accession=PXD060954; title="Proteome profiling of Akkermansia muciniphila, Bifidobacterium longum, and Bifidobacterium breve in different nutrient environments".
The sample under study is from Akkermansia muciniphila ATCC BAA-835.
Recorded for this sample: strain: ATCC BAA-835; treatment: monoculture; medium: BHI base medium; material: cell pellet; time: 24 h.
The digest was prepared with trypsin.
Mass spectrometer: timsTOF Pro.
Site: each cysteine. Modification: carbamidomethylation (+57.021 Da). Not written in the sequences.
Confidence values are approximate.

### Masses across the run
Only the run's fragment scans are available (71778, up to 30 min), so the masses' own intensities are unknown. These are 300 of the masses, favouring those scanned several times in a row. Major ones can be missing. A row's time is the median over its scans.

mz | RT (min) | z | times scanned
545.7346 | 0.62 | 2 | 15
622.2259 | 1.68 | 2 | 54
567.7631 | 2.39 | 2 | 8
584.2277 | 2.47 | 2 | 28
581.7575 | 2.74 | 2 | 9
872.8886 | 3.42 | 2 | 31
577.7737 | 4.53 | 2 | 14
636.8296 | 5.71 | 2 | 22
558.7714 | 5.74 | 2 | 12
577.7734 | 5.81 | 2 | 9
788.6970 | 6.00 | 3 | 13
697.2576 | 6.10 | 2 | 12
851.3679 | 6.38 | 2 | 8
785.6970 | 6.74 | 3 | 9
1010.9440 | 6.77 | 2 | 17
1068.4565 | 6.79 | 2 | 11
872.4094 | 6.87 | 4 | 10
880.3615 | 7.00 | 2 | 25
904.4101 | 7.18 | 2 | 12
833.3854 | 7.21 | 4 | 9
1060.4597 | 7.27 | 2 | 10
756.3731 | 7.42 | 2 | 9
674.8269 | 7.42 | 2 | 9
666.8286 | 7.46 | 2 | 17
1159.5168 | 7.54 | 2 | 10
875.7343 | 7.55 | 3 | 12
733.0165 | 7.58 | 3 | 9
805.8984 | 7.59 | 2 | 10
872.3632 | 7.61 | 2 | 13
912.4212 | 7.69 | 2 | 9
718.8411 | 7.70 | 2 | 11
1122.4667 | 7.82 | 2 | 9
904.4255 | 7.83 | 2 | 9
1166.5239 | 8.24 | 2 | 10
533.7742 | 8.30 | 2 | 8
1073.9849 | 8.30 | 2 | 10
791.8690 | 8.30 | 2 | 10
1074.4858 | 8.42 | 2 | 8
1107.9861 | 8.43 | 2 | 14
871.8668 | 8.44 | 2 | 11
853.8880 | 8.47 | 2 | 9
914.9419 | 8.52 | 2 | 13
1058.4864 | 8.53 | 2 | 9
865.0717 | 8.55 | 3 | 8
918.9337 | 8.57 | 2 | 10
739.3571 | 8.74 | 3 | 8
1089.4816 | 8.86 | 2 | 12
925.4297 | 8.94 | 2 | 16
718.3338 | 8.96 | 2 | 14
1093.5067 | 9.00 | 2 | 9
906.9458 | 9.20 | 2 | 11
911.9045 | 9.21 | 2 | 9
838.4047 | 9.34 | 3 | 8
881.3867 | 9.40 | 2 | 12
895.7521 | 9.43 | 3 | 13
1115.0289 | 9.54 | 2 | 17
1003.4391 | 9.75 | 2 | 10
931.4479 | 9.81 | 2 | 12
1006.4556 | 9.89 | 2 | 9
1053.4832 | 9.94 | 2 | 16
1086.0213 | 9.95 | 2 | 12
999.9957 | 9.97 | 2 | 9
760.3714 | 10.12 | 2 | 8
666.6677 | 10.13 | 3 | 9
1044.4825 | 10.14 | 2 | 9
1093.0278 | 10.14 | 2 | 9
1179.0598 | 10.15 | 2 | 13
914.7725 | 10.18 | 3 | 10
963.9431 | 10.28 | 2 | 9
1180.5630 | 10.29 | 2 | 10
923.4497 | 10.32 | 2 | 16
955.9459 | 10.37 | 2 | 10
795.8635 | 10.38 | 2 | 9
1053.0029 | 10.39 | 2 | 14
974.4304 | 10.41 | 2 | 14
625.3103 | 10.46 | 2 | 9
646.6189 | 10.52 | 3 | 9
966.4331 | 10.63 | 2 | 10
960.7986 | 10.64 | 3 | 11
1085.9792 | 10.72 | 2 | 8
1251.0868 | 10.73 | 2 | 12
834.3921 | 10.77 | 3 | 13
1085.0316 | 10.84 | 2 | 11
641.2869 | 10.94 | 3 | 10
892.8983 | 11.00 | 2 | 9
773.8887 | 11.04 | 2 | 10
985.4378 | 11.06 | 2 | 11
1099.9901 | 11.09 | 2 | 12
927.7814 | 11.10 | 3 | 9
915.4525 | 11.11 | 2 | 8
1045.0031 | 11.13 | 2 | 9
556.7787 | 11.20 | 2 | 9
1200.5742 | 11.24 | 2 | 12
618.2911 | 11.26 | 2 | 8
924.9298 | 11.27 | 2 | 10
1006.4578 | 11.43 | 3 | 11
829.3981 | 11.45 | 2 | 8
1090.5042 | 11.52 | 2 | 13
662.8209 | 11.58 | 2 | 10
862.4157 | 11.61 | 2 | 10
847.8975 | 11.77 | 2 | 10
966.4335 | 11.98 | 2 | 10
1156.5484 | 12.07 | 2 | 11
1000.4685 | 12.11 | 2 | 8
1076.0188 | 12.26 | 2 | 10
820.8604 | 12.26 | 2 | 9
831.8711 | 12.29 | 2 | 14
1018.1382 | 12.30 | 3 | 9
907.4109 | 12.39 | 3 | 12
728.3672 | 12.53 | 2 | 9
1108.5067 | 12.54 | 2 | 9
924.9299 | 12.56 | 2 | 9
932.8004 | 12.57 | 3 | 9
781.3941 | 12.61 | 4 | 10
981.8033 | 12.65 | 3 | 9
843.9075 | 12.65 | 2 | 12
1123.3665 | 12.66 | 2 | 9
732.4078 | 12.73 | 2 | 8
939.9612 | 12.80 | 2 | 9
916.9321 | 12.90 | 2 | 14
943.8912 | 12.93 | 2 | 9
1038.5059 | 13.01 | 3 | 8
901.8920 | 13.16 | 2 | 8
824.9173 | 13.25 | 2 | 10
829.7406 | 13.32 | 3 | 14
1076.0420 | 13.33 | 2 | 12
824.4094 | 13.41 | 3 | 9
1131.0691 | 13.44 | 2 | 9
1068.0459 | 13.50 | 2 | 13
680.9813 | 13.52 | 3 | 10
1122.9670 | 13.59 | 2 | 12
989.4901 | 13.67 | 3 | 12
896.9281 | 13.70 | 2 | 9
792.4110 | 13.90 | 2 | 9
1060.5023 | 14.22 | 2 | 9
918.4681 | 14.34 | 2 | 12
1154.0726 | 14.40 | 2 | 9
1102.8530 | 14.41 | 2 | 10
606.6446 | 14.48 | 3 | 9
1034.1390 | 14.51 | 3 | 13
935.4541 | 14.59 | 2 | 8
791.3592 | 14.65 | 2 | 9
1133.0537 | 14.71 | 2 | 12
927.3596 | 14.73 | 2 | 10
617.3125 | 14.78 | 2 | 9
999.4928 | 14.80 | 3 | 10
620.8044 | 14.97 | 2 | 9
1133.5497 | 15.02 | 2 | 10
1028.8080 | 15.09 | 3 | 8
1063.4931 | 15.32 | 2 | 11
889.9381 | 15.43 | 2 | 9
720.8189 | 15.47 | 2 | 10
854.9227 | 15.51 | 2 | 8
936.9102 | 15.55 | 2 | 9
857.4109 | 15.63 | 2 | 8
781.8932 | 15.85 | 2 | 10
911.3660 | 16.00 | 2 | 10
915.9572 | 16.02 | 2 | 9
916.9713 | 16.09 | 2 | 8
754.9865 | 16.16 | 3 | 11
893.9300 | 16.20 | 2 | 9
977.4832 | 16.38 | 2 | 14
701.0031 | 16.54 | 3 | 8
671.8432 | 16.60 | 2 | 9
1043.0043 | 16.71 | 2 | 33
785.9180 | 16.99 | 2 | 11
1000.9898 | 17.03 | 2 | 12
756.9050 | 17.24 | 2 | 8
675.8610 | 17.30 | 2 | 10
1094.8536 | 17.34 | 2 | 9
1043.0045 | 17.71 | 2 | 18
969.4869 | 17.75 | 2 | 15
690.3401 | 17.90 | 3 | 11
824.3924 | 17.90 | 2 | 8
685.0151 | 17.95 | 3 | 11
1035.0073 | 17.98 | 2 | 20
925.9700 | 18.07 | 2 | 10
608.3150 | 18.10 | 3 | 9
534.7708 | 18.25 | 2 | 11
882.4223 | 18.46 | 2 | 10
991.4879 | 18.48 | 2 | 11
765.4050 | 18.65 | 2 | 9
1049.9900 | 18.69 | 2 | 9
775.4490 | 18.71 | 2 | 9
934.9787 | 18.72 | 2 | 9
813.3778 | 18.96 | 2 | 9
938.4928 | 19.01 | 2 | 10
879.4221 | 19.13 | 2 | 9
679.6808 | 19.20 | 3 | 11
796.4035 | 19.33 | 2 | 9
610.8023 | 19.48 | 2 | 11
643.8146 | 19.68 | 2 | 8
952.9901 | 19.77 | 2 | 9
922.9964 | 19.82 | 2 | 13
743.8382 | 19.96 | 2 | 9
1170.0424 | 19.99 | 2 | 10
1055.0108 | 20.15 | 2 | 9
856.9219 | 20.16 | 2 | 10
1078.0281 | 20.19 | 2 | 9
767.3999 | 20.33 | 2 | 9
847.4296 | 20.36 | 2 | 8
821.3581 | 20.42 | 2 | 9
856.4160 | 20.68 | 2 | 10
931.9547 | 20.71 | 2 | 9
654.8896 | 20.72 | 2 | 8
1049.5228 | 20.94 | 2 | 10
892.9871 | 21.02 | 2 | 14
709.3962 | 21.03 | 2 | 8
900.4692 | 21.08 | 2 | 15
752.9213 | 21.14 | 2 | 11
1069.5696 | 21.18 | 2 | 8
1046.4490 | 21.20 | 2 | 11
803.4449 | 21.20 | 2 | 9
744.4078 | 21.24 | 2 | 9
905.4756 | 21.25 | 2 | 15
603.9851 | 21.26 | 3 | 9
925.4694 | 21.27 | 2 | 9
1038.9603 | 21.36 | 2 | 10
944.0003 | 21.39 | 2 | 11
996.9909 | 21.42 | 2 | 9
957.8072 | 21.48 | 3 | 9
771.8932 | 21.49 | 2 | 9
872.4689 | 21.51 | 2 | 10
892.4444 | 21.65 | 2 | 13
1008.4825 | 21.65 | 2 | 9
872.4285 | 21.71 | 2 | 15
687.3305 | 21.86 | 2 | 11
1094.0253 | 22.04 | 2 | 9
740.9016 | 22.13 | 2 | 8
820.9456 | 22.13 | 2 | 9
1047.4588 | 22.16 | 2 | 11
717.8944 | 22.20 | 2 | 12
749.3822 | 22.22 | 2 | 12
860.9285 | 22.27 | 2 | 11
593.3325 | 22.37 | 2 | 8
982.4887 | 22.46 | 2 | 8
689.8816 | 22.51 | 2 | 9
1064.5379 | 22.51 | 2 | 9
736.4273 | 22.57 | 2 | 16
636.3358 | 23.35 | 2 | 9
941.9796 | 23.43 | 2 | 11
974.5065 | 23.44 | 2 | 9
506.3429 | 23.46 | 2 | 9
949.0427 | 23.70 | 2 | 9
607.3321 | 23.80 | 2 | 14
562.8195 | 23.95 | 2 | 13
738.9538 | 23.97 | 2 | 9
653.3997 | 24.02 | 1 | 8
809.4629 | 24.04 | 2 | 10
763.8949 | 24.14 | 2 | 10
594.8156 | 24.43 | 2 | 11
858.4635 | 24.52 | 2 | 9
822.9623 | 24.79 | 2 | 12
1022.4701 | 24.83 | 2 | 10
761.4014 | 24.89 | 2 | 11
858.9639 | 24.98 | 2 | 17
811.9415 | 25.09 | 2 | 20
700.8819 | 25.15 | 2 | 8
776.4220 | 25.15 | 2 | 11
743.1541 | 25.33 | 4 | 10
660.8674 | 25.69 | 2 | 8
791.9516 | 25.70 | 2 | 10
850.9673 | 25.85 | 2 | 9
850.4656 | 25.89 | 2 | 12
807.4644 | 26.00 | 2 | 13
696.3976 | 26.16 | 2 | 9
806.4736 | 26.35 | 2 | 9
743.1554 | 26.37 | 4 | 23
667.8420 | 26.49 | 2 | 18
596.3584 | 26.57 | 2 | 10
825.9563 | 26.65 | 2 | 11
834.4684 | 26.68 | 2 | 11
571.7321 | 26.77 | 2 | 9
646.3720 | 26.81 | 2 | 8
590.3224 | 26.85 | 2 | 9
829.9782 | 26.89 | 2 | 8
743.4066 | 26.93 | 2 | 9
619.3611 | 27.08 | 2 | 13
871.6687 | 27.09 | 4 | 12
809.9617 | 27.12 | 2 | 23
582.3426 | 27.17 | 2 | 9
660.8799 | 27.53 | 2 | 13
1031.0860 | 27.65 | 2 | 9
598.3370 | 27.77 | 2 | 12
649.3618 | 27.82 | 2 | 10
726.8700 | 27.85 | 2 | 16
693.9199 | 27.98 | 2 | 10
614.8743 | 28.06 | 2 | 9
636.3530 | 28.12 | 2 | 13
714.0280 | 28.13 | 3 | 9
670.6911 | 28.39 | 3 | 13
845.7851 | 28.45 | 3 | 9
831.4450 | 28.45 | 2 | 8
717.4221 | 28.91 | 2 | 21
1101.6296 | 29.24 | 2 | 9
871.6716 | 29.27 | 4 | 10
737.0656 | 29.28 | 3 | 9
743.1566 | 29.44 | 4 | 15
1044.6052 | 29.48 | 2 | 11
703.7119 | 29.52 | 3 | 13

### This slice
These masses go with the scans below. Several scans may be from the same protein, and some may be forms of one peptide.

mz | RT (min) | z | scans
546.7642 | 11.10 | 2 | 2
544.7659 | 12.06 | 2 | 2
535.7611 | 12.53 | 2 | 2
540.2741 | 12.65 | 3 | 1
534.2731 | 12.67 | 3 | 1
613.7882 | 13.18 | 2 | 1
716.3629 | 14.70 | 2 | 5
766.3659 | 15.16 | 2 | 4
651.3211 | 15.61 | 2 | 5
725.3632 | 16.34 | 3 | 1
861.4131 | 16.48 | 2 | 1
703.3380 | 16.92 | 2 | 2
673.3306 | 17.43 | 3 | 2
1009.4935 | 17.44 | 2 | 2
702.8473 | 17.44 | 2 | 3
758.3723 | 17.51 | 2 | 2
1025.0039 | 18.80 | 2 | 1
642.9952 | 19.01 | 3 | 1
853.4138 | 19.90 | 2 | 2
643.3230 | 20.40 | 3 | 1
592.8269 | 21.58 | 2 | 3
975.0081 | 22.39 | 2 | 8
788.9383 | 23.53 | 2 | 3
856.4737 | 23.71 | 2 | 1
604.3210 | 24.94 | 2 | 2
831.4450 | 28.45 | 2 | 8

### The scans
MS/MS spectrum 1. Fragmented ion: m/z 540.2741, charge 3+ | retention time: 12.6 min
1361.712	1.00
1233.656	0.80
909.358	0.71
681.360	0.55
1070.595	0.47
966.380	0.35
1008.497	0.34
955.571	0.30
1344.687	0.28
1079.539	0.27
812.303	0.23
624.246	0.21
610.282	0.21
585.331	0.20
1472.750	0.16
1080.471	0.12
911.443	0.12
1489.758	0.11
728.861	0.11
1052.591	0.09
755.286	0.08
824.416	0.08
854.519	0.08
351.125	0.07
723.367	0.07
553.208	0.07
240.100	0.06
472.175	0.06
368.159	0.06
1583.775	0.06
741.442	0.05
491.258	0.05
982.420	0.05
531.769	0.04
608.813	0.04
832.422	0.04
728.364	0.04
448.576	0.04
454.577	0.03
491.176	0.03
Peak identities: 1361.712 [y11]; 1233.656 [y10]; 681.360 [y11^2]; 1070.595 [y9]; 955.571 [y8]; 1344.687 [y11-NH3]; 585.331 [y5]; 1472.750 [y12-NH3]; 1489.758 [y12]; 1052.591 [y9-H2O]; 854.519 [y7]; 240.100 [b2-H2O]; 368.159 [b3-H2O]; 741.442 [y6]; 608.813 [y10-NH3^2]; 454.577 [y11^3]
Best candidate: EQQYDTLRPAIER
Estimated probability: 99%
From: Protein translocase subunit SecA (secA, B2UPV6)

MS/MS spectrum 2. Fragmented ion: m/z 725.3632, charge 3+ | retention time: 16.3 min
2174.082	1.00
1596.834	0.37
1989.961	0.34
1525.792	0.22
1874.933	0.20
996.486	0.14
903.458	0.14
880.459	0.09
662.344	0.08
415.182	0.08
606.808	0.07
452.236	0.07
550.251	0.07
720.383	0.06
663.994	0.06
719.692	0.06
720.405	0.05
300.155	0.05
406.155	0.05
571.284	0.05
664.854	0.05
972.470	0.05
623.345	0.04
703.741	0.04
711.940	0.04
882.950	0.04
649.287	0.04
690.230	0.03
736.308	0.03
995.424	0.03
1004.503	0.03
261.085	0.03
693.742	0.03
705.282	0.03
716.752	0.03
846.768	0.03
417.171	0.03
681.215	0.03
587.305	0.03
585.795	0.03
Peak identities: 2174.082 [prec]; 1596.834 [y16]; 1989.961 [y19]; 1525.792 [y15]; 1874.933 [y18]; 903.458 [y9]; 880.459 [y17^2]; 415.182 [b4]; 606.808 [y12^2]; 452.236 [y9^2]; 663.994 [y19^3]; 719.692 [prec-NH3^3]; 300.155 [b3]; 571.284 [y11^2]; 649.287 [b6]; 736.308 [b7]; 1004.503 [y10]; 585.795 [b11^2]
Best candidate: ALDDYASILAHTPSGSSANKR
Estimated probability: 99%
From: TPR repeat-containing protein (Amuc_0466, B2UNJ2)

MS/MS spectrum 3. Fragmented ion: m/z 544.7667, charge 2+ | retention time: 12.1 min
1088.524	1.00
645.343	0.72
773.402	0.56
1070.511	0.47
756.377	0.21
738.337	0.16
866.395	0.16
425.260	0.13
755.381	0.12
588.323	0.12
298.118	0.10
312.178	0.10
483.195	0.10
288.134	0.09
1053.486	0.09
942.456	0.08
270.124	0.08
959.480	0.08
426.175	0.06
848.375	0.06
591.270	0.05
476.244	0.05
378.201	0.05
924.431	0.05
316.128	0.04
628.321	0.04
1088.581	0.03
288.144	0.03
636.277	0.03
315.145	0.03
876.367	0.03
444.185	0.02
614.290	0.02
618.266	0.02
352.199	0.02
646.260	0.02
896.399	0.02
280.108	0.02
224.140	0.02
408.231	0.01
Peak identities: 1088.524 [prec]; 645.343 [y5]; 773.402 [y6]; 756.377 [y6-NH3]; 425.260 [y3]; 588.323 [y4]; 298.118 [b2-H2O]; 312.178 [y2]; 483.195 [b4-H2O]; 288.134 [a2]; 942.456 [y7-NH3]; 959.480 [y7]; 426.175 [b3-H2O]; 316.128 [b2]; 628.321 [y5-NH3]; 315.145 [int(WQ)]; 444.185 [b3]; 646.260 [b5-H2O]; 896.399 [b7-H2O]; 408.231 [y3-NH3]
Best candidate: EWQGYLHR
Estimated probability: 99%
From: Protein translocase subunit SecA (secA, B2UPV6)

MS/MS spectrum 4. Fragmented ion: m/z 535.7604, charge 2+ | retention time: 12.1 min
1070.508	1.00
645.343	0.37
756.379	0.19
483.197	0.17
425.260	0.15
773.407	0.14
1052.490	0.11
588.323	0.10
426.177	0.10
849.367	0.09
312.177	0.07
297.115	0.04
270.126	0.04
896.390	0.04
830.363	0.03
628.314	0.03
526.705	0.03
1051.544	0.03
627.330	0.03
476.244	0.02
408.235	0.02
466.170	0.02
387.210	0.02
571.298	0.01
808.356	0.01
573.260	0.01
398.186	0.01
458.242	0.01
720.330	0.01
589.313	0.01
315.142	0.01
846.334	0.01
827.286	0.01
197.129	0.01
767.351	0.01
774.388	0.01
Against scan 3, the neutral mass is about 18.01 Da lighter. Recurring here: that scan's y2, y3, y4, y5 and y6. Moved by the same mass: scan 3's b3 to 426.177.
Peak identities: 1070.508 [prec]; 645.343 [y5]; 756.379 [y6-NH3]; 483.197 [b4]; 425.260 [y3]; 773.407 [y6]; 588.323 [y4]; 426.177 [b3]; 312.177 [y2]; 270.126 [a2]; 896.390 [b7]; 628.314 [y5-NH3]; 408.235 [y3-NH3]; 466.170 [b4-NH3]; 387.210 [y6^2]; 571.298 [y4-NH3]; 398.186 [a3]; 315.142 [int(WQ)]
Best candidate: [-18.0106]-EWQGYLHR
Estimated probability: 75%
Close rivals: something unlisted [25%]
From: Protein translocase subunit SecA (secA, B2UPV6), if the peptide is right

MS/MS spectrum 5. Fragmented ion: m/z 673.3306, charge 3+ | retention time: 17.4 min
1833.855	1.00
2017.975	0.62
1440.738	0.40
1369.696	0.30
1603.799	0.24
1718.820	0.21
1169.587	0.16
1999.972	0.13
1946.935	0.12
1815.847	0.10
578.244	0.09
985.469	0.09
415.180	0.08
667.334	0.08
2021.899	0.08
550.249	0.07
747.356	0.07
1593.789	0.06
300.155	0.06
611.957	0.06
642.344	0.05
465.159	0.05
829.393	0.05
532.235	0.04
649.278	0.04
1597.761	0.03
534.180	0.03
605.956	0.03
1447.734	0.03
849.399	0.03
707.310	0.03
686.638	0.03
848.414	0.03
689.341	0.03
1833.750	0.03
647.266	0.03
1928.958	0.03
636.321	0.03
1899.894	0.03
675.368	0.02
Compared with scan 2, this peptide measures about 156.10 Da lighter. The peaks in common include that scan's b3, b4 and b6. Moved by the same mass: scan 2's y9 to 747.356 (y8 here), y10 to 848.414 (y9 here), y15 to 1369.696 (y14 here), y16 to 1440.738 (y15 here), y18 to 1718.820 (y17 here).
Peak identities: 1833.855 [y18]; 2017.975 [prec]; 1440.738 [y15]; 1369.696 [y14]; 1603.799 [y16]; 1718.820 [y17]; 1169.587 [y12]; 1946.935 [y19]; 1815.847 [y18-H2O]; 578.244 [b5]; 985.469 [y10]; 415.180 [b4]; 667.334 [prec-H2O^3]; 550.249 [a5]; 747.356 [y8]; 300.155 [b3]; 611.957 [y18^3]; 465.159 [int(DDYA)]; 649.278 [b6]; 849.399 [b8]; 848.414 [y9]; 1928.958 [y19-H2O]; 636.321 [b12^2]
Best candidate: ALDDYASILAHTPSGSSANK
Estimated probability: 99%
From: TPR repeat-containing protein (Amuc_0466, B2UNJ2)

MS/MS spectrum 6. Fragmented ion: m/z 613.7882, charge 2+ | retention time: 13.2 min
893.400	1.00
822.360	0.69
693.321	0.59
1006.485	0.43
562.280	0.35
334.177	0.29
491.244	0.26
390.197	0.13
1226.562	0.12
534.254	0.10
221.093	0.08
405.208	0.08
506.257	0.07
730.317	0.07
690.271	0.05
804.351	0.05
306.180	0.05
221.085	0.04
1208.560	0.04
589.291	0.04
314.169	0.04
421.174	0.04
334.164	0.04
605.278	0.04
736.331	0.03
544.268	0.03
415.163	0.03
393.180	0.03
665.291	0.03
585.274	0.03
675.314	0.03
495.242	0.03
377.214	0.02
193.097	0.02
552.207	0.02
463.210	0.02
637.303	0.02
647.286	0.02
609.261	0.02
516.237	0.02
Peak identities: 893.400 [y9]; 822.360 [y8]; 693.321 [y7]; 1006.485 [y10]; 562.280 [y6]; 334.177 [b3]; 491.244 [y5]; 390.197 [y4]; 1226.562 [prec]; 534.254 [b5]; 221.093 [b2]; 405.208 [b4]; 506.257 [a5]; 804.351 [y8-H2O]; 306.180 [a3]; 314.169 [int(IAE)]; 605.278 [prec-NH3^2]; 736.331 [b7]; 544.268 [y6-H2O]; 665.291 [b6]; 585.274 [y11^2]; 675.314 [y7-H2O]; 377.214 [a4]; 193.097 [a2]; 637.303 [a6]; 647.286 [b6-H2O]; 516.237 [b5-H2O]
Best candidate: GYIAEMATGEGK
Estimated probability: 99%
From: Protein translocase subunit SecA (secA, B2UPV6)

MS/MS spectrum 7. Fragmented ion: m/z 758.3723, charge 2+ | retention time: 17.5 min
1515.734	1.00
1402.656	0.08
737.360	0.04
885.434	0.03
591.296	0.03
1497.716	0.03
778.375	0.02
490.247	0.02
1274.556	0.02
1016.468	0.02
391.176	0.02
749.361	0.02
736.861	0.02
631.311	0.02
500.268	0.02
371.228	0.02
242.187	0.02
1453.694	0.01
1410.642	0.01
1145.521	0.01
Peak identities: 1515.734 [prec]; 1402.656 [y11]; 885.434 [y7]; 591.296 [y5]; 778.375 [b6]; 490.247 [y4]; 1274.556 [y10]; 1016.468 [y8]; 391.176 [y3]; 749.361 [prec-H2O^2]; 631.311 [b5]; 500.268 [b4]; 371.228 [b3]; 242.187 [b2]; 1145.521 [y9]
Best candidate: LKEEMFFTVDEK
Estimated probability: 99%
From: Protein translocase subunit SecA (secA, B2UPV6)

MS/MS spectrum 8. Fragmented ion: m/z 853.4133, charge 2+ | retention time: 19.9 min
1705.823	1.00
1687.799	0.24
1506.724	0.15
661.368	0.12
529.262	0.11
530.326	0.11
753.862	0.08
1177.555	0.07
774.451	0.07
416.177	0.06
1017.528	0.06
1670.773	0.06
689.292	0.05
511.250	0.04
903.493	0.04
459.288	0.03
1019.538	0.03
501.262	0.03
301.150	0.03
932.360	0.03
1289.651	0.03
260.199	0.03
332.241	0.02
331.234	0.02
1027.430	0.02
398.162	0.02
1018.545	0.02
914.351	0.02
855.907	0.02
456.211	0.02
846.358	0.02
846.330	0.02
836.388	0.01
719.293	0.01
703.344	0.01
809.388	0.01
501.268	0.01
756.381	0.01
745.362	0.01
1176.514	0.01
Peak identities: 1705.823 [prec]; 1506.724 [y13]; 661.368 [y6]; 529.262 [b5]; 530.326 [y5]; 753.862 [y13^2]; 1177.555 [y10]; 774.451 [y7]; 416.177 [b4]; 1017.528 [y9]; 689.292 [b6]; 511.250 [b5-H2O]; 903.493 [y8]; 459.288 [y4]; 501.262 [a5]; 301.150 [b3]; 932.360 [b8]; 260.199 [y2]; 331.234 [y3]; 398.162 [b4-H2O]; 914.351 [b8-H2O]; 703.344 [y12^2]; 809.388 [y14-NH3^2]; 745.362 [y13-NH3^2]; 1176.514 [b10]
Best candidate: AQTDLCNELMAQALK
Estimated probability: 99%
From: Protein translocase subunit SecA (secA, B2UPV6)

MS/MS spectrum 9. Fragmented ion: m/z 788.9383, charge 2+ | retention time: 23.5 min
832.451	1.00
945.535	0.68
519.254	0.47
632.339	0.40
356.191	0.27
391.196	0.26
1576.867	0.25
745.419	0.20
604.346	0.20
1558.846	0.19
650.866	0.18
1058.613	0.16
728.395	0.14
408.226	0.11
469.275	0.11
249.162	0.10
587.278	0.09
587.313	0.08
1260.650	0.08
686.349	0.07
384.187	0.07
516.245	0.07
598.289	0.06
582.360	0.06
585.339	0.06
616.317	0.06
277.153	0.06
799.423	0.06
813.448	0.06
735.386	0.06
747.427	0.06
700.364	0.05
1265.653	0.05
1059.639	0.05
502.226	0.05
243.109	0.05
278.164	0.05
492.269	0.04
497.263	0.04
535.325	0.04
Peak identities: 832.451 [y8]; 945.535 [y9]; 519.254 [b4]; 632.339 [b5]; 356.191 [int(LNQ)]; 391.196 [b3]; 1576.867 [prec]; 745.419 [b6]; 604.346 [a5]; 650.866 [y12^2]; 1058.613 [y10]; 728.395 [b6-NH3]; 469.275 [int(LNQI)]; 249.162 [a2]; 587.278 [int(PEAFAA)]; 1260.650 [b11]; 516.245 [int(PEAFA)]; 277.153 [b2]; 502.226 [b4-NH3]; 243.109 [int(NQ)]; 535.325 [y5]
Best candidate: YLNQILPEAFAAVK
Estimated probability: 99%
From: Protein translocase subunit SecA (secA, B2UPV6)

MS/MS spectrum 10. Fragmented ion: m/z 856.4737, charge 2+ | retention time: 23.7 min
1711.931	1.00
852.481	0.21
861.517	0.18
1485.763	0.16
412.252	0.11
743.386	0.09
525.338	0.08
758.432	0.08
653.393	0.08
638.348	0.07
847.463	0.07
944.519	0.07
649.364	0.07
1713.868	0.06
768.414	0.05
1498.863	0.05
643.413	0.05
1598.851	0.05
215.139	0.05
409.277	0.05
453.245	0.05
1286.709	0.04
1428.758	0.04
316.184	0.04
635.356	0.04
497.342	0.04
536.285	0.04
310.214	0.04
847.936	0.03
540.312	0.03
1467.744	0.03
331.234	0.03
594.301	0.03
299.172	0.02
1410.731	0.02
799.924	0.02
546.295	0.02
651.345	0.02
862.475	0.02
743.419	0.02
Peak identities: 1711.931 [prec]; 1485.763 [y14]; 412.252 [b4]; 743.386 [y14^2]; 525.338 [b5]; 758.432 [y8]; 653.393 [b6]; 847.463 [prec-H2O^2]; 944.519 [y9]; 768.414 [b7]; 643.413 [y7]; 1598.851 [y15]; 1428.758 [y13]; 497.342 [a5]; 1467.744 [y14-H2O]; 331.234 [y3]; 594.301 [y11^2]; 299.172 [int(LGQ)]; 1410.731 [y13-H2O]; 799.924 [y15^2]
Best candidate: LLGQLQDWDGALALAK
Estimated probability: 99%
From: TPR repeat-containing protein (Amuc_0466, B2UNJ2)

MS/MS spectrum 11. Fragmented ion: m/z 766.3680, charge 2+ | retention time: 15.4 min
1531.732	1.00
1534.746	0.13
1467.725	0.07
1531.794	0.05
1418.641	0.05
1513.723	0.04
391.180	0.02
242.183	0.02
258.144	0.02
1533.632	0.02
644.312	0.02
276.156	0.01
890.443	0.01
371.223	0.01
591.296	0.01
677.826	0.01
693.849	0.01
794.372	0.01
Relative to scan 7, the neutral mass is about 15.99 Da heavier. Recurring here: that scan's b2, b3, y3 and y5. Shifted by that mass: scan 7's b6 to 794.372, y11 to 1418.641.
Peak identities: 1531.732 [prec]; 1418.641 [y11]; 391.180 [y3]; 242.183 [b2]; 258.144 [y2-H2O]; 276.156 [y2]; 371.223 [b3]; 591.296 [y5]; 794.372 [b6]
Best candidate: LKEEM[+15.9949]FFTVDEK
Estimated probability: 90%
From: Protein translocase subunit SecA (secA, B2UPV6)

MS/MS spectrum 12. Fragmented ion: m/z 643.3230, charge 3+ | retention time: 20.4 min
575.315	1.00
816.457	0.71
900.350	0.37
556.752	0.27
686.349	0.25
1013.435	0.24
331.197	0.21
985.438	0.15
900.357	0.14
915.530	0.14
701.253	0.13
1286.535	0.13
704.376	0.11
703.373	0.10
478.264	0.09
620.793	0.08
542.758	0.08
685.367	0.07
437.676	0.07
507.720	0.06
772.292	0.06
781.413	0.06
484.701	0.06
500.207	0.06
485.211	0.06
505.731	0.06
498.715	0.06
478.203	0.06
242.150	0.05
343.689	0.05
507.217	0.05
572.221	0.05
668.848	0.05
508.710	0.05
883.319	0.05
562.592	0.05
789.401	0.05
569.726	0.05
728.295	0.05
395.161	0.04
Peak identities: 575.315 [y5]; 816.457 [y7]; 900.350 [b8]; 556.752 [b10^2]; 686.349 [y6-NH3]; 1013.435 [b9]; 331.197 [y3]; 985.438 [a9]; 915.530 [y8]; 701.253 [b6]; 703.373 [y6]; 478.264 [y4]; 685.367 [y6-H2O]; 507.720 [b9^2 M+1]; 772.292 [b7]; 485.211 [int(FHEA)]; 498.715 [b9-NH3^2]; 242.150 [int(QL)]; 507.217 [b9^2]; 572.221 [b5]; 883.319 [b8-NH3]
Best candidate: N[+0.9840]GDFHEAQLVLQPFPSK
Estimated probability: 90%
From: TPR repeat-containing protein (Amuc_0466, B2UNJ2)

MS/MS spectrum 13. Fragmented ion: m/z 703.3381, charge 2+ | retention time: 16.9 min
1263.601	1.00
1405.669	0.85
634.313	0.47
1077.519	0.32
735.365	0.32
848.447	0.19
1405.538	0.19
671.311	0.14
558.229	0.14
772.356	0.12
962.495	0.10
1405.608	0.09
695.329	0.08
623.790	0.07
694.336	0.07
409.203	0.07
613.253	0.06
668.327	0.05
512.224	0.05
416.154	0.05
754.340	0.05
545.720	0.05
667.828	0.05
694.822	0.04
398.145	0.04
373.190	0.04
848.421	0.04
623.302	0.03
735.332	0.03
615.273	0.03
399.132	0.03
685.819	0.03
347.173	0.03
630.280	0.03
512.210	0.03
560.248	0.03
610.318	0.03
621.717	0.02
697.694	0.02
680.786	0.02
Peak identities: 1263.601 [y10]; 1405.669 [prec]; 634.313 [y5]; 1077.519 [y9]; 735.365 [y6]; 848.447 [y7]; 671.311 [b6]; 558.229 [b5]; 772.356 [b7]; 962.495 [y8]; 623.790 [y10-NH3^2]; 694.336 [prec-H2O^2]; 409.203 [y3]; 668.327 [y11^2 M+1]; 416.154 [int(WN[+0.9840]N)]; 754.340 [b7-H2O]; 667.828 [y11^2]; 694.822 [prec-NH3^2]; 623.302 [y10-H2O^2]
Best candidate: AAWN[+0.9840]NITPQFDK
Estimated probability: 95%
From: Protein translocase subunit SecA (secA, B2UPV6)

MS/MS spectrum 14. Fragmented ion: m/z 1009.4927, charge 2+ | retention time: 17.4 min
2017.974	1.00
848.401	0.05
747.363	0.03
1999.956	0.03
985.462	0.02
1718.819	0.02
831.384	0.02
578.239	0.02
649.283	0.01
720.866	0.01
Same neutral mass as scan 5, at another charge and at about the same time. Shared peaks include that scan's b5, b6, y8, y9, y10 and y17.
Peak identities: 2017.974 [prec]; 848.401 [y9]; 747.363 [y8]; 985.462 [y10]; 1718.819 [y17]; 831.384 [b8-H2O]; 578.239 [b5]; 649.283 [b6]; 720.866 [y15^2]
Best candidate: ALDDYASILAHTPSGSSANK
Estimated probability: 90%
From: TPR repeat-containing protein (Amuc_0466, B2UNJ2)

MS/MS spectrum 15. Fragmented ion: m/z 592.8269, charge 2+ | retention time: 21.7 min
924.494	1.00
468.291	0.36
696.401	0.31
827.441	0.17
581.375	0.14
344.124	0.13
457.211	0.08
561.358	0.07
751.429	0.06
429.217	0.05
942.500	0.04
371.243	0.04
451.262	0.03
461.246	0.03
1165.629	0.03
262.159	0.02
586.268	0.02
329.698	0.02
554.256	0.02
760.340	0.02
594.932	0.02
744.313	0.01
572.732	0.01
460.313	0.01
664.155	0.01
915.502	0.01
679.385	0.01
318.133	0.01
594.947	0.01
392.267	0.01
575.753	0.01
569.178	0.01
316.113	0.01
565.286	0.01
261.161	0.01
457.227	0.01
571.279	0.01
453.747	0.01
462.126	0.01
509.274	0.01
Peak identities: 924.494 [y8]; 468.291 [y4]; 696.401 [y6]; 827.441 [y7]; 581.375 [y5]; 344.124 [int(PMD)]; 457.211 [int(LPMD)]; 371.243 [y3]; 451.262 [y4-NH3]; 586.268 [b5-H2O]; 261.161 [b2]; 453.747 [y8-H2O^2]
Best candidate: FLPMDLPPVR
Estimated probability: 99%
From: Protein translocase subunit SecA (secA, B2UPV6)

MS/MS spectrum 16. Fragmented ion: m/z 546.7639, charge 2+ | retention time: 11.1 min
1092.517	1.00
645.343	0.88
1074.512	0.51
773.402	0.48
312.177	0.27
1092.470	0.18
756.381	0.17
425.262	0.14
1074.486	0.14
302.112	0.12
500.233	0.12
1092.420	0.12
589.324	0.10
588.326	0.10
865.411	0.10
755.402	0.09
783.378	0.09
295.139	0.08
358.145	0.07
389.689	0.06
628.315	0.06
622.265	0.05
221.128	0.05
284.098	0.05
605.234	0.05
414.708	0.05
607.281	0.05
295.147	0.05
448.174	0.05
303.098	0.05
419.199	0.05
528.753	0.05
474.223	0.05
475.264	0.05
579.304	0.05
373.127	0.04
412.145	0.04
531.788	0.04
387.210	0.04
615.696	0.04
Relative to scan 3, this peptide measures about 3.99 Da heavier. Recurring here: scan 3's y2, y3, y4, y5 and y6.
Peak identities: 1092.517 [prec]; 645.343 [y5]; 773.402 [y6]; 312.177 [y2]; 756.381 [y6-NH3]; 425.262 [y3]; 302.112 [b2-H2O]; 588.326 [y4]; 628.315 [y5-NH3]; 295.147 [y2-NH3]; 387.210 [y6^2]
Best candidate: EW[+3.9949]QGYLHR
Estimated probability: 90%
From: Protein translocase subunit SecA (secA, B2UPV6)

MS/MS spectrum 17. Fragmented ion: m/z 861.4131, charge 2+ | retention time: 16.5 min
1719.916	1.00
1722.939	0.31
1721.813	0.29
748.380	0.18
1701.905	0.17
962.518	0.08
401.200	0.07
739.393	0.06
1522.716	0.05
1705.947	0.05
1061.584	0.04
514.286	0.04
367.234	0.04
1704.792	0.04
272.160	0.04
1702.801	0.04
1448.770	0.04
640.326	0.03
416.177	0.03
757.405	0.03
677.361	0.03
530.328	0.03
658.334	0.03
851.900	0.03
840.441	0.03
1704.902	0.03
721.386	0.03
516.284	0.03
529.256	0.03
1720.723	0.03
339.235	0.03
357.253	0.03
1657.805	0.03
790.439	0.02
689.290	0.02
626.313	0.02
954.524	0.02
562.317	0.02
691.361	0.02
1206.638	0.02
Relative to scan 8, this peptide measures about 16.00 Da heavier. Recurring here: that scan's b4, b5, b6 and y5. Shifted by that mass: scan 8's y6 to 677.361, y7 to 790.439, y13 to 1522.716.
Peak identities: 1721.813 [prec]; 1522.716 [y13]; 416.177 [b4]; 677.361 [y6]; 530.328 [y5]; 529.256 [b5]; 790.439 [y7]; 689.290 [b6]
Best candidate: AQTDLCNELM[+15.9949]AQALK
Estimated probability: 90%
From: Protein translocase subunit SecA (secA, B2UPV6)
Probable second peptide in the scan: LGTIEGSVTLGENTTVK [z=2] - 272.160 [b3]; 514.286 [b5]; 562.317 [y5]; 658.334 [b7]; 691.361 [y6]; 748.380 [y7]; 757.405 [b8]; 1061.584 [y10]

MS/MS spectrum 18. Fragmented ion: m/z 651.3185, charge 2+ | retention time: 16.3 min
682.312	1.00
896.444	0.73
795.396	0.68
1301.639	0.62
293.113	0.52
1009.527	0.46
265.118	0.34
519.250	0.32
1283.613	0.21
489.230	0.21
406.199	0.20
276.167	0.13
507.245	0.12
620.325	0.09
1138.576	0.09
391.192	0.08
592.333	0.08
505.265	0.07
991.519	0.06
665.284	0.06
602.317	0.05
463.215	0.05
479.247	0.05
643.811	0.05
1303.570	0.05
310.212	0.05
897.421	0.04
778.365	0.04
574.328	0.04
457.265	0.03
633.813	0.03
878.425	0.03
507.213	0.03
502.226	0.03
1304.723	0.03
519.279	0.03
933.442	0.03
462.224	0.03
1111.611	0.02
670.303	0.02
Peak identities: 682.312 [y5]; 896.444 [y7]; 795.396 [y6]; 1301.639 [prec]; 293.113 [b2]; 1009.527 [y8]; 265.118 [a2]; 519.250 [y4]; 489.230 [b4-H2O]; 406.199 [b3]; 276.167 [y2]; 507.245 [b4]; 620.325 [b5]; 1138.576 [y9]; 391.192 [y3]; 592.333 [a5]; 505.265 [y8^2]; 991.519 [y8-H2O]; 665.284 [y5-NH3]; 602.317 [b5-H2O]; 479.247 [a4]; 778.365 [y6-NH3]; 457.265 [int(ELTL)]; 878.425 [y7-H2O]; 502.226 [y4-NH3]
Best candidate: YELTLYQDTR
Estimated probability: 99%
From: Protein translocase subunit SecA (secA, B2UPV6)

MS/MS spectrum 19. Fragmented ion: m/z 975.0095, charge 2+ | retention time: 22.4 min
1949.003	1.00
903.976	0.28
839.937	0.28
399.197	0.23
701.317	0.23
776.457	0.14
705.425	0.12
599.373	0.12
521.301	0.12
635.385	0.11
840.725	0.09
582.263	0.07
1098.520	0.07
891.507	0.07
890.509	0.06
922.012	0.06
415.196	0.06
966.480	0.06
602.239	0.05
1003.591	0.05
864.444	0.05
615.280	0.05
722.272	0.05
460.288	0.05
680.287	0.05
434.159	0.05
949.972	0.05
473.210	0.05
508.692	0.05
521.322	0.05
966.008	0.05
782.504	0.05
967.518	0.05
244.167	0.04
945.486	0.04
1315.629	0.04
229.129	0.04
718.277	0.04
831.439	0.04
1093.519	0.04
Peak identities: 1949.003 [prec]; 903.976 [y17^2]; 839.937 [y16^2]; 399.197 [b4]; 701.317 [b7]; 776.457 [y7]; 705.425 [y6]; 521.301 [y4]; 582.263 [b6-H2O]; 891.507 [y8 M+1]; 890.509 [y8]; 966.480 [prec-NH3^2]; 1003.591 [y9]; 966.008 [prec-H2O^2]; 1315.629 [b14]; 831.439 [y16-NH3^2]
Best candidate: AAQQSNTGSTLNAALNIFK
Estimated probability: 99%
From: TPR repeat-containing protein (Amuc_0466, B2UNJ2)

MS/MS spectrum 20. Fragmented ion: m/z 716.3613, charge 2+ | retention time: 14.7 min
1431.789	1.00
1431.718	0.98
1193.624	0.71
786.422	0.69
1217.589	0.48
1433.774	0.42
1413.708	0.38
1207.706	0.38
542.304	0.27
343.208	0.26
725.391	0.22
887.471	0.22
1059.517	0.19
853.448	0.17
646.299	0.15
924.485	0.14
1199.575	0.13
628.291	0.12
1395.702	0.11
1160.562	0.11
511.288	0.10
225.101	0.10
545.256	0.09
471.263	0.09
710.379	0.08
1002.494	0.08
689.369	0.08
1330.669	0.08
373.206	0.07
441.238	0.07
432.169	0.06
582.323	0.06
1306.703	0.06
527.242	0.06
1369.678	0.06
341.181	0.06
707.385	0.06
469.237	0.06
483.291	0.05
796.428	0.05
Peak identities: 1431.718 [prec]; 786.422 [y7]; 1217.589 [y12]; 542.304 [y5]; 343.208 [y3]; 887.471 [y8]; 1059.517 [y10]; 646.299 [b7]; 1199.575 [y12-H2O]; 628.291 [b7-H2O]; 1160.562 [y11]; 545.256 [b6]; 471.263 [y4]; 1002.494 [y9]; 689.369 [y6]; 1330.669 [y13]; 373.206 [b4]; 527.242 [b6-H2O]
Best candidate: TLGTGDTPFAQPAR
Estimated probability: 99%
From: TPR repeat-containing protein (Amuc_0466, B2UNJ2)

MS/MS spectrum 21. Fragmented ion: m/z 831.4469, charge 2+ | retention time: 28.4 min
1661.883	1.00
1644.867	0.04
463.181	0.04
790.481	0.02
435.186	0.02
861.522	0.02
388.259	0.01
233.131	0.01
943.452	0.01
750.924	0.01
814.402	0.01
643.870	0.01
Peak identities: 1661.883 [prec]; 463.181 [b4]; 790.481 [y8]; 435.186 [a4]; 861.522 [y9]; 388.259 [y4]; 233.131 [a2]; 943.452 [b9]; 643.870 [y13^2]
Best candidate: YPDSPLQAAALFLAGK
Estimated probability: 90%
From: TPR repeat-containing protein (Amuc_0466, B2UNJ2)

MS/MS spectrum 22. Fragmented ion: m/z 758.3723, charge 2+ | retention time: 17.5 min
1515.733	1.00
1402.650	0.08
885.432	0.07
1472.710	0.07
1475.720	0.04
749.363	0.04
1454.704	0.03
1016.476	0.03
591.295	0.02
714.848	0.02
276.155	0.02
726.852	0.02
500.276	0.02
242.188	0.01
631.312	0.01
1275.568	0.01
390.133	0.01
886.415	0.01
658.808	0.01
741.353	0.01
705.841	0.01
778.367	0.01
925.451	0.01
The same precursor as scan 7 and at about the same time. The peaks in common include scan 7's b2, b4, b5, b6, y5, y7, y8 and y11.
Peak identities: 1515.733 [prec]; 1402.650 [y11]; 885.432 [y7]; 749.363 [prec-H2O^2]; 1016.476 [y8]; 591.295 [y5]; 276.155 [y2]; 500.276 [b4]; 242.188 [b2]; 631.312 [b5]; 390.133 [int(EEM)]; 778.367 [b6]; 925.451 [b7]
Best candidate: LKEEMFFTVDEK
Estimated probability: 99%
From: Protein translocase subunit SecA (secA, B2UPV6)

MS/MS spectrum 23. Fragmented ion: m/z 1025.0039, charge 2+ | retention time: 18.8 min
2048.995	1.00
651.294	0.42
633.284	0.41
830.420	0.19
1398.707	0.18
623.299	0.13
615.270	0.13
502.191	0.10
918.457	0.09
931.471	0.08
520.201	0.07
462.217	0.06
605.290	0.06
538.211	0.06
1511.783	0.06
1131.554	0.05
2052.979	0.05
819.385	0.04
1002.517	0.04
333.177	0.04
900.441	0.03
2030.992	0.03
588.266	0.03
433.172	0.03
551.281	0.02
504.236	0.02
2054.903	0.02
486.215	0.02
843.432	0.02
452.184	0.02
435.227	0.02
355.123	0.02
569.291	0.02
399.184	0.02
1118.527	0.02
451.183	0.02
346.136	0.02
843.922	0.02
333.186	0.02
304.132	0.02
Peak identities: 2048.995 [prec]; 651.294 [b6]; 633.284 [b6-H2O]; 830.420 [y8]; 1398.707 [y14]; 623.299 [a6]; 918.457 [b9]; 931.471 [y9]; 520.201 [b5-H2O]; 462.217 [y4]; 538.211 [b5]; 1511.783 [y15]; 1131.554 [y11]; 819.385 [b8]; 1002.517 [y10]; 333.177 [y3]; 900.441 [b9-H2O]; 433.172 [b4-H2O]; 843.432 [y17^2]; 569.291 [int(PAVEAT)]; 399.184 [int(EATP)]; 1118.527 [b11]; 451.183 [b4]; 346.136 [b3-H2O]
Best candidate: SEFSSLPAVEATPASIEEGK
Estimated probability: 99%
From: Protein translocase subunit SecA (secA, B2UPV6)

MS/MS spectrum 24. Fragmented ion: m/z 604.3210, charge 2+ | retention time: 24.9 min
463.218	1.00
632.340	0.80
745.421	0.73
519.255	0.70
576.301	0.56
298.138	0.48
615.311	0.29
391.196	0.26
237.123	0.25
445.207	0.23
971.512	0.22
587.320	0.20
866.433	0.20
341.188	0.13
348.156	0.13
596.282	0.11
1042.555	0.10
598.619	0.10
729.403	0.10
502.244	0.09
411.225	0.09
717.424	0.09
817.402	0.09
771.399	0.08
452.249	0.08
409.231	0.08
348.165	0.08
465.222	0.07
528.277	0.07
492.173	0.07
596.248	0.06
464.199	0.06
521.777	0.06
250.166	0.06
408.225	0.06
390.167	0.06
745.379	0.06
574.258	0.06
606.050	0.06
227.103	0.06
Against scan 9, the neutral mass is about 369.23 Da lighter. The peaks in common include that scan's b3, b4, b5 and b6. Shifted by that mass: scan 9's y8 to 463.218 (y4 here), y9 to 576.301 (y5 here).
Peak identities: 463.218 [y4]; 632.340 [b5]; 745.421 [b6]; 519.255 [b4]; 576.301 [y5]; 298.138 [int(PEA)]; 615.311 [b5-NH3]; 391.196 [b3]; 237.123 [y2]; 445.207 [y4-H2O]; 971.512 [b8]; 348.156 [y3-H2O]; 1042.555 [b9]; 411.225 [int(LPEA)]; 717.424 [a6]; 227.103 [int(PE)]
Best candidate: YLNQILPEAF
Estimated probability: 99%
From: Protein translocase subunit SecA (secA, B2UPV6)

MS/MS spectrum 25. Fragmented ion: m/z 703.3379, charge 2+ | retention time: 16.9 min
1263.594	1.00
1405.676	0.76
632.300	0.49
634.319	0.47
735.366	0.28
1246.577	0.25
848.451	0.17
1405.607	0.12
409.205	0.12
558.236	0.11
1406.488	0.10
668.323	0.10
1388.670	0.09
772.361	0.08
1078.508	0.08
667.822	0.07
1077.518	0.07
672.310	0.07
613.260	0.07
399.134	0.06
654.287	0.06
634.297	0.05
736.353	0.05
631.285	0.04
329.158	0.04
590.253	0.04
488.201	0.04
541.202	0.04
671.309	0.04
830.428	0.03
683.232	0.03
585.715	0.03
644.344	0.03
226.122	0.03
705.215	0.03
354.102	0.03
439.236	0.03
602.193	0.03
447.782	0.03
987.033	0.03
The same precursor as scan 13 and at about the same time. A modification may sit on another residue here, which would move the fragments between the two sites. The peaks in common include that scan's b7, y3, y5, y6, y7, y9, y10 and y11^2.
Peak identities: 1263.594 [y10]; 1405.676 [prec]; 632.300 [y10^2]; 634.319 [y5]; 735.366 [y6]; 1246.577 [y10-NH3]; 848.451 [y7]; 409.205 [y3]; 558.236 [b5]; 668.323 [y11^2 M+1]; 772.361 [b7]; 667.822 [y11^2]; 1077.518 [y9]; 654.287 [b6-NH3]; 329.158 [b3]; 541.202 [b5-NH3]; 671.309 [b6]; 830.428 [y7-H2O]
Best candidate: AAWNN[+0.9840]ITPQFDK
Estimated probability: 70%
Close rivals: AAWN[+0.9840]NITPQFDK [25%]
From: Protein translocase subunit SecA (secA, B2UPV6)

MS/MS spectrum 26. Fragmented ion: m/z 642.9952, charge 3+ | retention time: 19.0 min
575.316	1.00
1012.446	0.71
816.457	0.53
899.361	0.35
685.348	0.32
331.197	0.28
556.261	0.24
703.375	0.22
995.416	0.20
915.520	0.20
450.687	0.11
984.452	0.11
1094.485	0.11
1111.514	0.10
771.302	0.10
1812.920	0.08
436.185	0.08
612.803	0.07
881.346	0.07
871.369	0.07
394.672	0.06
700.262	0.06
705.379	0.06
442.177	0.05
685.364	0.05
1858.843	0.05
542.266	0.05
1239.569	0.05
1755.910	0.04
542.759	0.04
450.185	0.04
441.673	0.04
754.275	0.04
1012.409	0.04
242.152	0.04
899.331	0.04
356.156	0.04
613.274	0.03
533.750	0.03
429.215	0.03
Compared with scan 12, this peptide measures about 0.98 Da lighter. Recurring here: that scan's y3, y5, y6, y7 and y8. Shifted by that mass, divided by the ion's charge: that scan's b6 to 700.262, b7 to 771.302, b8 to 899.361, b9 to 1012.446, b10^2 to 556.261.
Peak identities: 575.316 [y5]; 1012.446 [b9]; 816.457 [y7]; 899.361 [b8]; 331.197 [y3]; 556.261 [b10^2]; 703.375 [y6]; 995.416 [b9-NH3]; 915.520 [y8]; 984.452 [a9]; 1094.485 [b10-NH3]; 1111.514 [b10]; 771.302 [b7]; 1812.920 [y16]; 612.803 [b11^2]; 881.346 [b8-H2O]; 871.369 [a8]; 700.262 [b6]; 685.364 [y6-H2O]; 1755.910 [y15]; 450.185 [b8^2]; 441.673 [b8-NH3^2]; 754.275 [b7-NH3]
Best candidate: NGDFHEAQLVLQPFPSK
Estimated probability: 99%
From: TPR repeat-containing protein (Amuc_0466, B2UNJ2)

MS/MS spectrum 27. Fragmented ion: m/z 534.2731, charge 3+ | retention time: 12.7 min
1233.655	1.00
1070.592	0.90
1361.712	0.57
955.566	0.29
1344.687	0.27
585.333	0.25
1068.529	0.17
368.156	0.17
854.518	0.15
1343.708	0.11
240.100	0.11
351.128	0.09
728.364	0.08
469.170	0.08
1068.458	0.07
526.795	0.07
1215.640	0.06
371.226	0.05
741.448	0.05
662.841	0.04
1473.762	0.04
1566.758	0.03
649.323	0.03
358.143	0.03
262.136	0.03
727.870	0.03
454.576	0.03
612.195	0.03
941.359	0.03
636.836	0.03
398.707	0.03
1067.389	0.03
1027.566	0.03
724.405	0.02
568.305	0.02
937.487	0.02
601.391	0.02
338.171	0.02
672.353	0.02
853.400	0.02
Compared with scan 1, the neutral mass is about 18.00 Da lighter. Recurring here: that scan's y5, y7, y8, y9, y10, y11 and y11^3.
Peak identities: 1233.655 [y10]; 1070.592 [y9]; 1361.712 [y11]; 955.566 [y8]; 1344.687 [y11-NH3]; 585.333 [y5]; 368.156 [b3]; 854.518 [y7]; 1343.708 [y11-H2O]; 240.100 [b2]; 351.128 [b3-NH3]; 526.795 [y9-H2O^2]; 1215.640 [y10-H2O]; 649.323 [b11^2]; 454.576 [y11^3]; 724.405 [y6-NH3]; 568.305 [y5-NH3]; 672.353 [y11-H2O^2]
Best candidate: [-18.0106]-EQQYDTLRPAIER
Estimated probability: 65%
Close rivals: something unlisted [35%]
From: Protein translocase subunit SecA (secA, B2UPV6), if the peptide is right

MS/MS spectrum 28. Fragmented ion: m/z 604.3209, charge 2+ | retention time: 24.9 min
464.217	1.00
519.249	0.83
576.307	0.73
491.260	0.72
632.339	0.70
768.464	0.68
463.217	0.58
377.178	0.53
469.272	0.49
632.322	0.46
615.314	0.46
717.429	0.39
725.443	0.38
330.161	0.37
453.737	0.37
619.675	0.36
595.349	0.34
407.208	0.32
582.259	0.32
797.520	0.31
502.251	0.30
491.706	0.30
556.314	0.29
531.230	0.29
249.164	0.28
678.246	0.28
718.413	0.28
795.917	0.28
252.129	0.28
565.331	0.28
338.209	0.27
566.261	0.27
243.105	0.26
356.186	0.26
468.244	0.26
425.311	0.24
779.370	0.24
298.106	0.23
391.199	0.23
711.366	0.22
Same precursor as scan 24 and at about the same time. Shared peaks include scan 24's b3, b4, b5, y4 and y5.
Peak identities: 519.249 [b4]; 576.307 [y5]; 491.260 [a4]; 632.339 [b5]; 463.217 [y4]; 615.314 [b5-NH3]; 249.164 [a2]; 391.199 [b3]
Best candidate: YLNQILPEAF
Estimated probability: 75%
Close rivals: something unlisted [25%]
From: Protein translocase subunit SecA (secA, B2UPV6), if the peptide is right

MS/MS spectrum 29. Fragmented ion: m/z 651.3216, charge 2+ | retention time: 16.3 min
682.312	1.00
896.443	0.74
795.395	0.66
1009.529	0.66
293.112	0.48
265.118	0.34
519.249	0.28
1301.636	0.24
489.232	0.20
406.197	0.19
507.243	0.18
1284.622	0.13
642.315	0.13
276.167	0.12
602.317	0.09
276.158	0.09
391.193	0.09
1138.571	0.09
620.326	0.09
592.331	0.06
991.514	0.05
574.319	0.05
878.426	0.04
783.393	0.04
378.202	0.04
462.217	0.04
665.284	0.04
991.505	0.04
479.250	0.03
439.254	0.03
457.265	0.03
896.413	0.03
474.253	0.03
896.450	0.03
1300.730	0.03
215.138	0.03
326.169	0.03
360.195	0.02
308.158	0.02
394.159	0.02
The same precursor as scan 18 and at about the same time. Shared peaks include scan 18's y2, y3, y4, y5, y6, y7, y8 and y9.
Peak identities: 682.312 [y5]; 795.395 [y6]; 1009.529 [y8]; 293.112 [b2]; 265.118 [a2]; 519.249 [y4]; 1301.636 [prec]; 489.232 [b4-H2O]; 406.197 [b3]; 507.243 [b4]; 642.315 [prec-H2O^2]; 276.167 [y2]; 602.317 [b5-H2O]; 391.193 [y3]; 1138.571 [y9]; 620.326 [b5]; 592.331 [a5]; 991.514 [y8-H2O]; 878.426 [y7-H2O]; 783.393 [b6]; 378.202 [a3]; 665.284 [y5-NH3]; 479.250 [a4]; 457.265 [int(ELTL)]; 896.450 [y7]; 215.138 [int(LT)]
Best candidate: YELTLYQDTR
Estimated probability: 99%
From: Protein translocase subunit SecA (secA, B2UPV6)

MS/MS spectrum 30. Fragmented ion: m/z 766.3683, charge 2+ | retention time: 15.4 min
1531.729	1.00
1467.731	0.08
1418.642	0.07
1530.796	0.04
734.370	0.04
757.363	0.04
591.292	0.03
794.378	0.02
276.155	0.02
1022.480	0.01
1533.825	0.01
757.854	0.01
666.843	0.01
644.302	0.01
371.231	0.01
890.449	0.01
The same precursor as scan 11 and at about the same time. The peaks in common include scan 11's b3, b6, y2, y5 and y11.
Peak identities: 1531.729 [prec]; 1418.642 [y11]; 734.370 [prec-CH4SO^2]; 757.363 [prec-H2O^2]; 591.292 [y5]; 794.378 [b6]; 276.155 [y2]; 757.854 [prec-NH3^2]; 371.231 [b3]
Best candidate: LKEEM[+15.9949]FFTVDEK
Estimated probability: 90%
From: Protein translocase subunit SecA (secA, B2UPV6)

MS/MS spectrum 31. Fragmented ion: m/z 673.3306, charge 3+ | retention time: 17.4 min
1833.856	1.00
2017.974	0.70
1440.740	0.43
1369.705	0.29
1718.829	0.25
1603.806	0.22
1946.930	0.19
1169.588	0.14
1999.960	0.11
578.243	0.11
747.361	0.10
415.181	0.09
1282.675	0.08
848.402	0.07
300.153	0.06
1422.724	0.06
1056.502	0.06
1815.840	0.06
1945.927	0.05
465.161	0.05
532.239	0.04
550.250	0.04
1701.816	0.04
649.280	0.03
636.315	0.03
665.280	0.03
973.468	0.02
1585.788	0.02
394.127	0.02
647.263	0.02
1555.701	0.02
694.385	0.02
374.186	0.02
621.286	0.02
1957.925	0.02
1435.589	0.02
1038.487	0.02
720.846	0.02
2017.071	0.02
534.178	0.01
The same precursor as scan 5 and at about the same time. Shared peaks include that scan's y9, y12, y14, y15, y16, y17, y18 and y19.
Peak identities: 1833.856 [y18]; 2017.974 [prec]; 1440.740 [y15]; 1369.705 [y14]; 1718.829 [y17]; 1603.806 [y16]; 1946.930 [y19]; 1169.588 [y12]; 578.243 [b5]; 747.361 [y8]; 415.181 [b4]; 1282.675 [y13]; 848.402 [y9]; 300.153 [b3]; 1422.724 [y15-H2O]; 1056.502 [y11]; 1815.840 [y18-H2O]; 465.161 [int(DDYA)]; 550.250 [a5]; 1701.816 [y17-NH3]; 649.280 [b6]; 636.315 [b12^2]; 1585.788 [y16-H2O]; 374.186 [y8^2]; 621.286 [a6]; 1038.487 [y11-H2O]
Best candidate: ALDDYASILAHTPSGSSANK
Estimated probability: 99%
From: TPR repeat-containing protein (Amuc_0466, B2UNJ2)

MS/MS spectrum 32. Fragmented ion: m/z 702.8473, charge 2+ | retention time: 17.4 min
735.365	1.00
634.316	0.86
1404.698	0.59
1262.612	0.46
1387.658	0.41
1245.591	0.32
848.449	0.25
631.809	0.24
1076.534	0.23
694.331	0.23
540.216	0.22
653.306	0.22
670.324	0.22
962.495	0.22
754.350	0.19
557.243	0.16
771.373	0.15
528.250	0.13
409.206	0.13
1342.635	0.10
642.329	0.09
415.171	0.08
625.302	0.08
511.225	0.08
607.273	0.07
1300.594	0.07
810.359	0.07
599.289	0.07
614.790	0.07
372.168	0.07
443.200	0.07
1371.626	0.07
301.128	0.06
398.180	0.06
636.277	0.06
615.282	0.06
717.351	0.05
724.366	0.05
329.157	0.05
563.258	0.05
Relative to scan 13, the neutral mass is about 0.98 Da lighter. Recurring here: that scan's y3, y5, y6, y7 and y8. Moved by the same mass: that scan's b5 to 557.243, b6 to 670.324, b7 to 771.373, y9 to 1076.534, y10 to 1262.612.
Peak identities: 735.365 [y6]; 634.316 [y5]; 1262.612 [y10]; 1245.591 [y10-NH3]; 848.449 [y7]; 631.809 [y10^2]; 1076.534 [y9]; 694.331 [prec-NH3^2]; 540.216 [b5-NH3]; 653.306 [b6-NH3]; 670.324 [b6]; 962.495 [y8]; 754.350 [b7-NH3]; 557.243 [b5]; 771.373 [b7]; 528.250 [int(WNNI)]; 409.206 [y3]; 642.329 [a6]; 415.171 [int(WNN)]; 443.200 [b4]; 301.128 [int(WN)]; 717.351 [y6-H2O]; 329.157 [b3]
Best candidate: AAWNNITPQFDK
Estimated probability: 99%
From: Protein translocase subunit SecA (secA, B2UPV6)

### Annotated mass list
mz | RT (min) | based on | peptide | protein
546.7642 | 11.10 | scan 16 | EW[+3.9949]QGYLHR | secA
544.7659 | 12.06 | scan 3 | EWQGYLHR | secA
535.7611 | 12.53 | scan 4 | [-18.0106]-EWQGYLHR (uncertain) | secA, if the peptide is right
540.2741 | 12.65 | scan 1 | EQQYDTLRPAIER | secA
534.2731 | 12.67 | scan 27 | [-18.0106]-EQQYDTLRPAIER (uncertain) | secA, if the peptide is right
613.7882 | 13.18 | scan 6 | GYIAEMATGEGK | secA
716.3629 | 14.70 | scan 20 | TLGTGDTPFAQPAR | TPR repeat-containing protein (B2UNJ2)
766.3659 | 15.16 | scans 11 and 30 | LKEEM[+15.9949]FFTVDEK | secA
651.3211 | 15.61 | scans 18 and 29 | YELTLYQDTR | secA
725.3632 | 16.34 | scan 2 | ALDDYASILAHTPSGSSANKR | TPR repeat-containing protein (B2UNJ2)
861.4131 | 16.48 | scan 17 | AQTDLCNELM[+15.9949]AQALK | secA
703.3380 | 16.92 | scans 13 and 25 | AAWN[+0.9840]NITPQFDK | secA
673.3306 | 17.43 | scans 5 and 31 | ALDDYASILAHTPSGSSANK | TPR repeat-containing protein (B2UNJ2)
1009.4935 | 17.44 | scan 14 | ALDDYASILAHTPSGSSANK | TPR repeat-containing protein (B2UNJ2)
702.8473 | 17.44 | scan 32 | AAWNNITPQFDK | secA
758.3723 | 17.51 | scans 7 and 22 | LKEEMFFTVDEK | secA
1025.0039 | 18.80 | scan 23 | SEFSSLPAVEATPASIEEGK | secA
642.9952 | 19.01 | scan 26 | NGDFHEAQLVLQPFPSK | TPR repeat-containing protein (B2UNJ2)
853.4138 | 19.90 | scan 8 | AQTDLCNELMAQALK | secA
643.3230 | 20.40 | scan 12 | N[+0.9840]GDFHEAQLVLQPFPSK | TPR repeat-containing protein (B2UNJ2)
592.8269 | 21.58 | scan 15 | FLPMDLPPVR | secA
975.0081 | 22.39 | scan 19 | AAQQSNTGSTLNAALNIFK | TPR repeat-containing protein (B2UNJ2)
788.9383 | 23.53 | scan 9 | YLNQILPEAFAAVK | secA
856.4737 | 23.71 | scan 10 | LLGQLQDWDGALALAK | TPR repeat-containing protein (B2UNJ2)
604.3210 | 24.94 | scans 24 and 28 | YLNQILPEAF | secA
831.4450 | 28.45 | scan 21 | YPDSPLQAAALFLAGK | TPR repeat-containing protein (B2UNJ2)

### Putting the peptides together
- Scans 1, 3, 6, 7, 8, 9, 11, 13, 15, 16, 17, 18, 22, 23, 24, 25, 29, 30 and 32: 11 peptides of Protein translocase subunit SecA (secA, B2UPV6). These scans cover residues 49-66, 92-123, 128-141, 179-190, 317-329, 333-347, 390-399 and 406-417 of its 1117 residues. Scans 4, 27 and 28 may belong here too.
- Scans 2, 5, 10, 12, 14, 19, 20, 21, 26 and 31: 7 peptides of TPR repeat-containing protein (Amuc_0466, B2UNJ2). These scans cover residues 623-688, 784-804 and 820-835 of its 884 residues.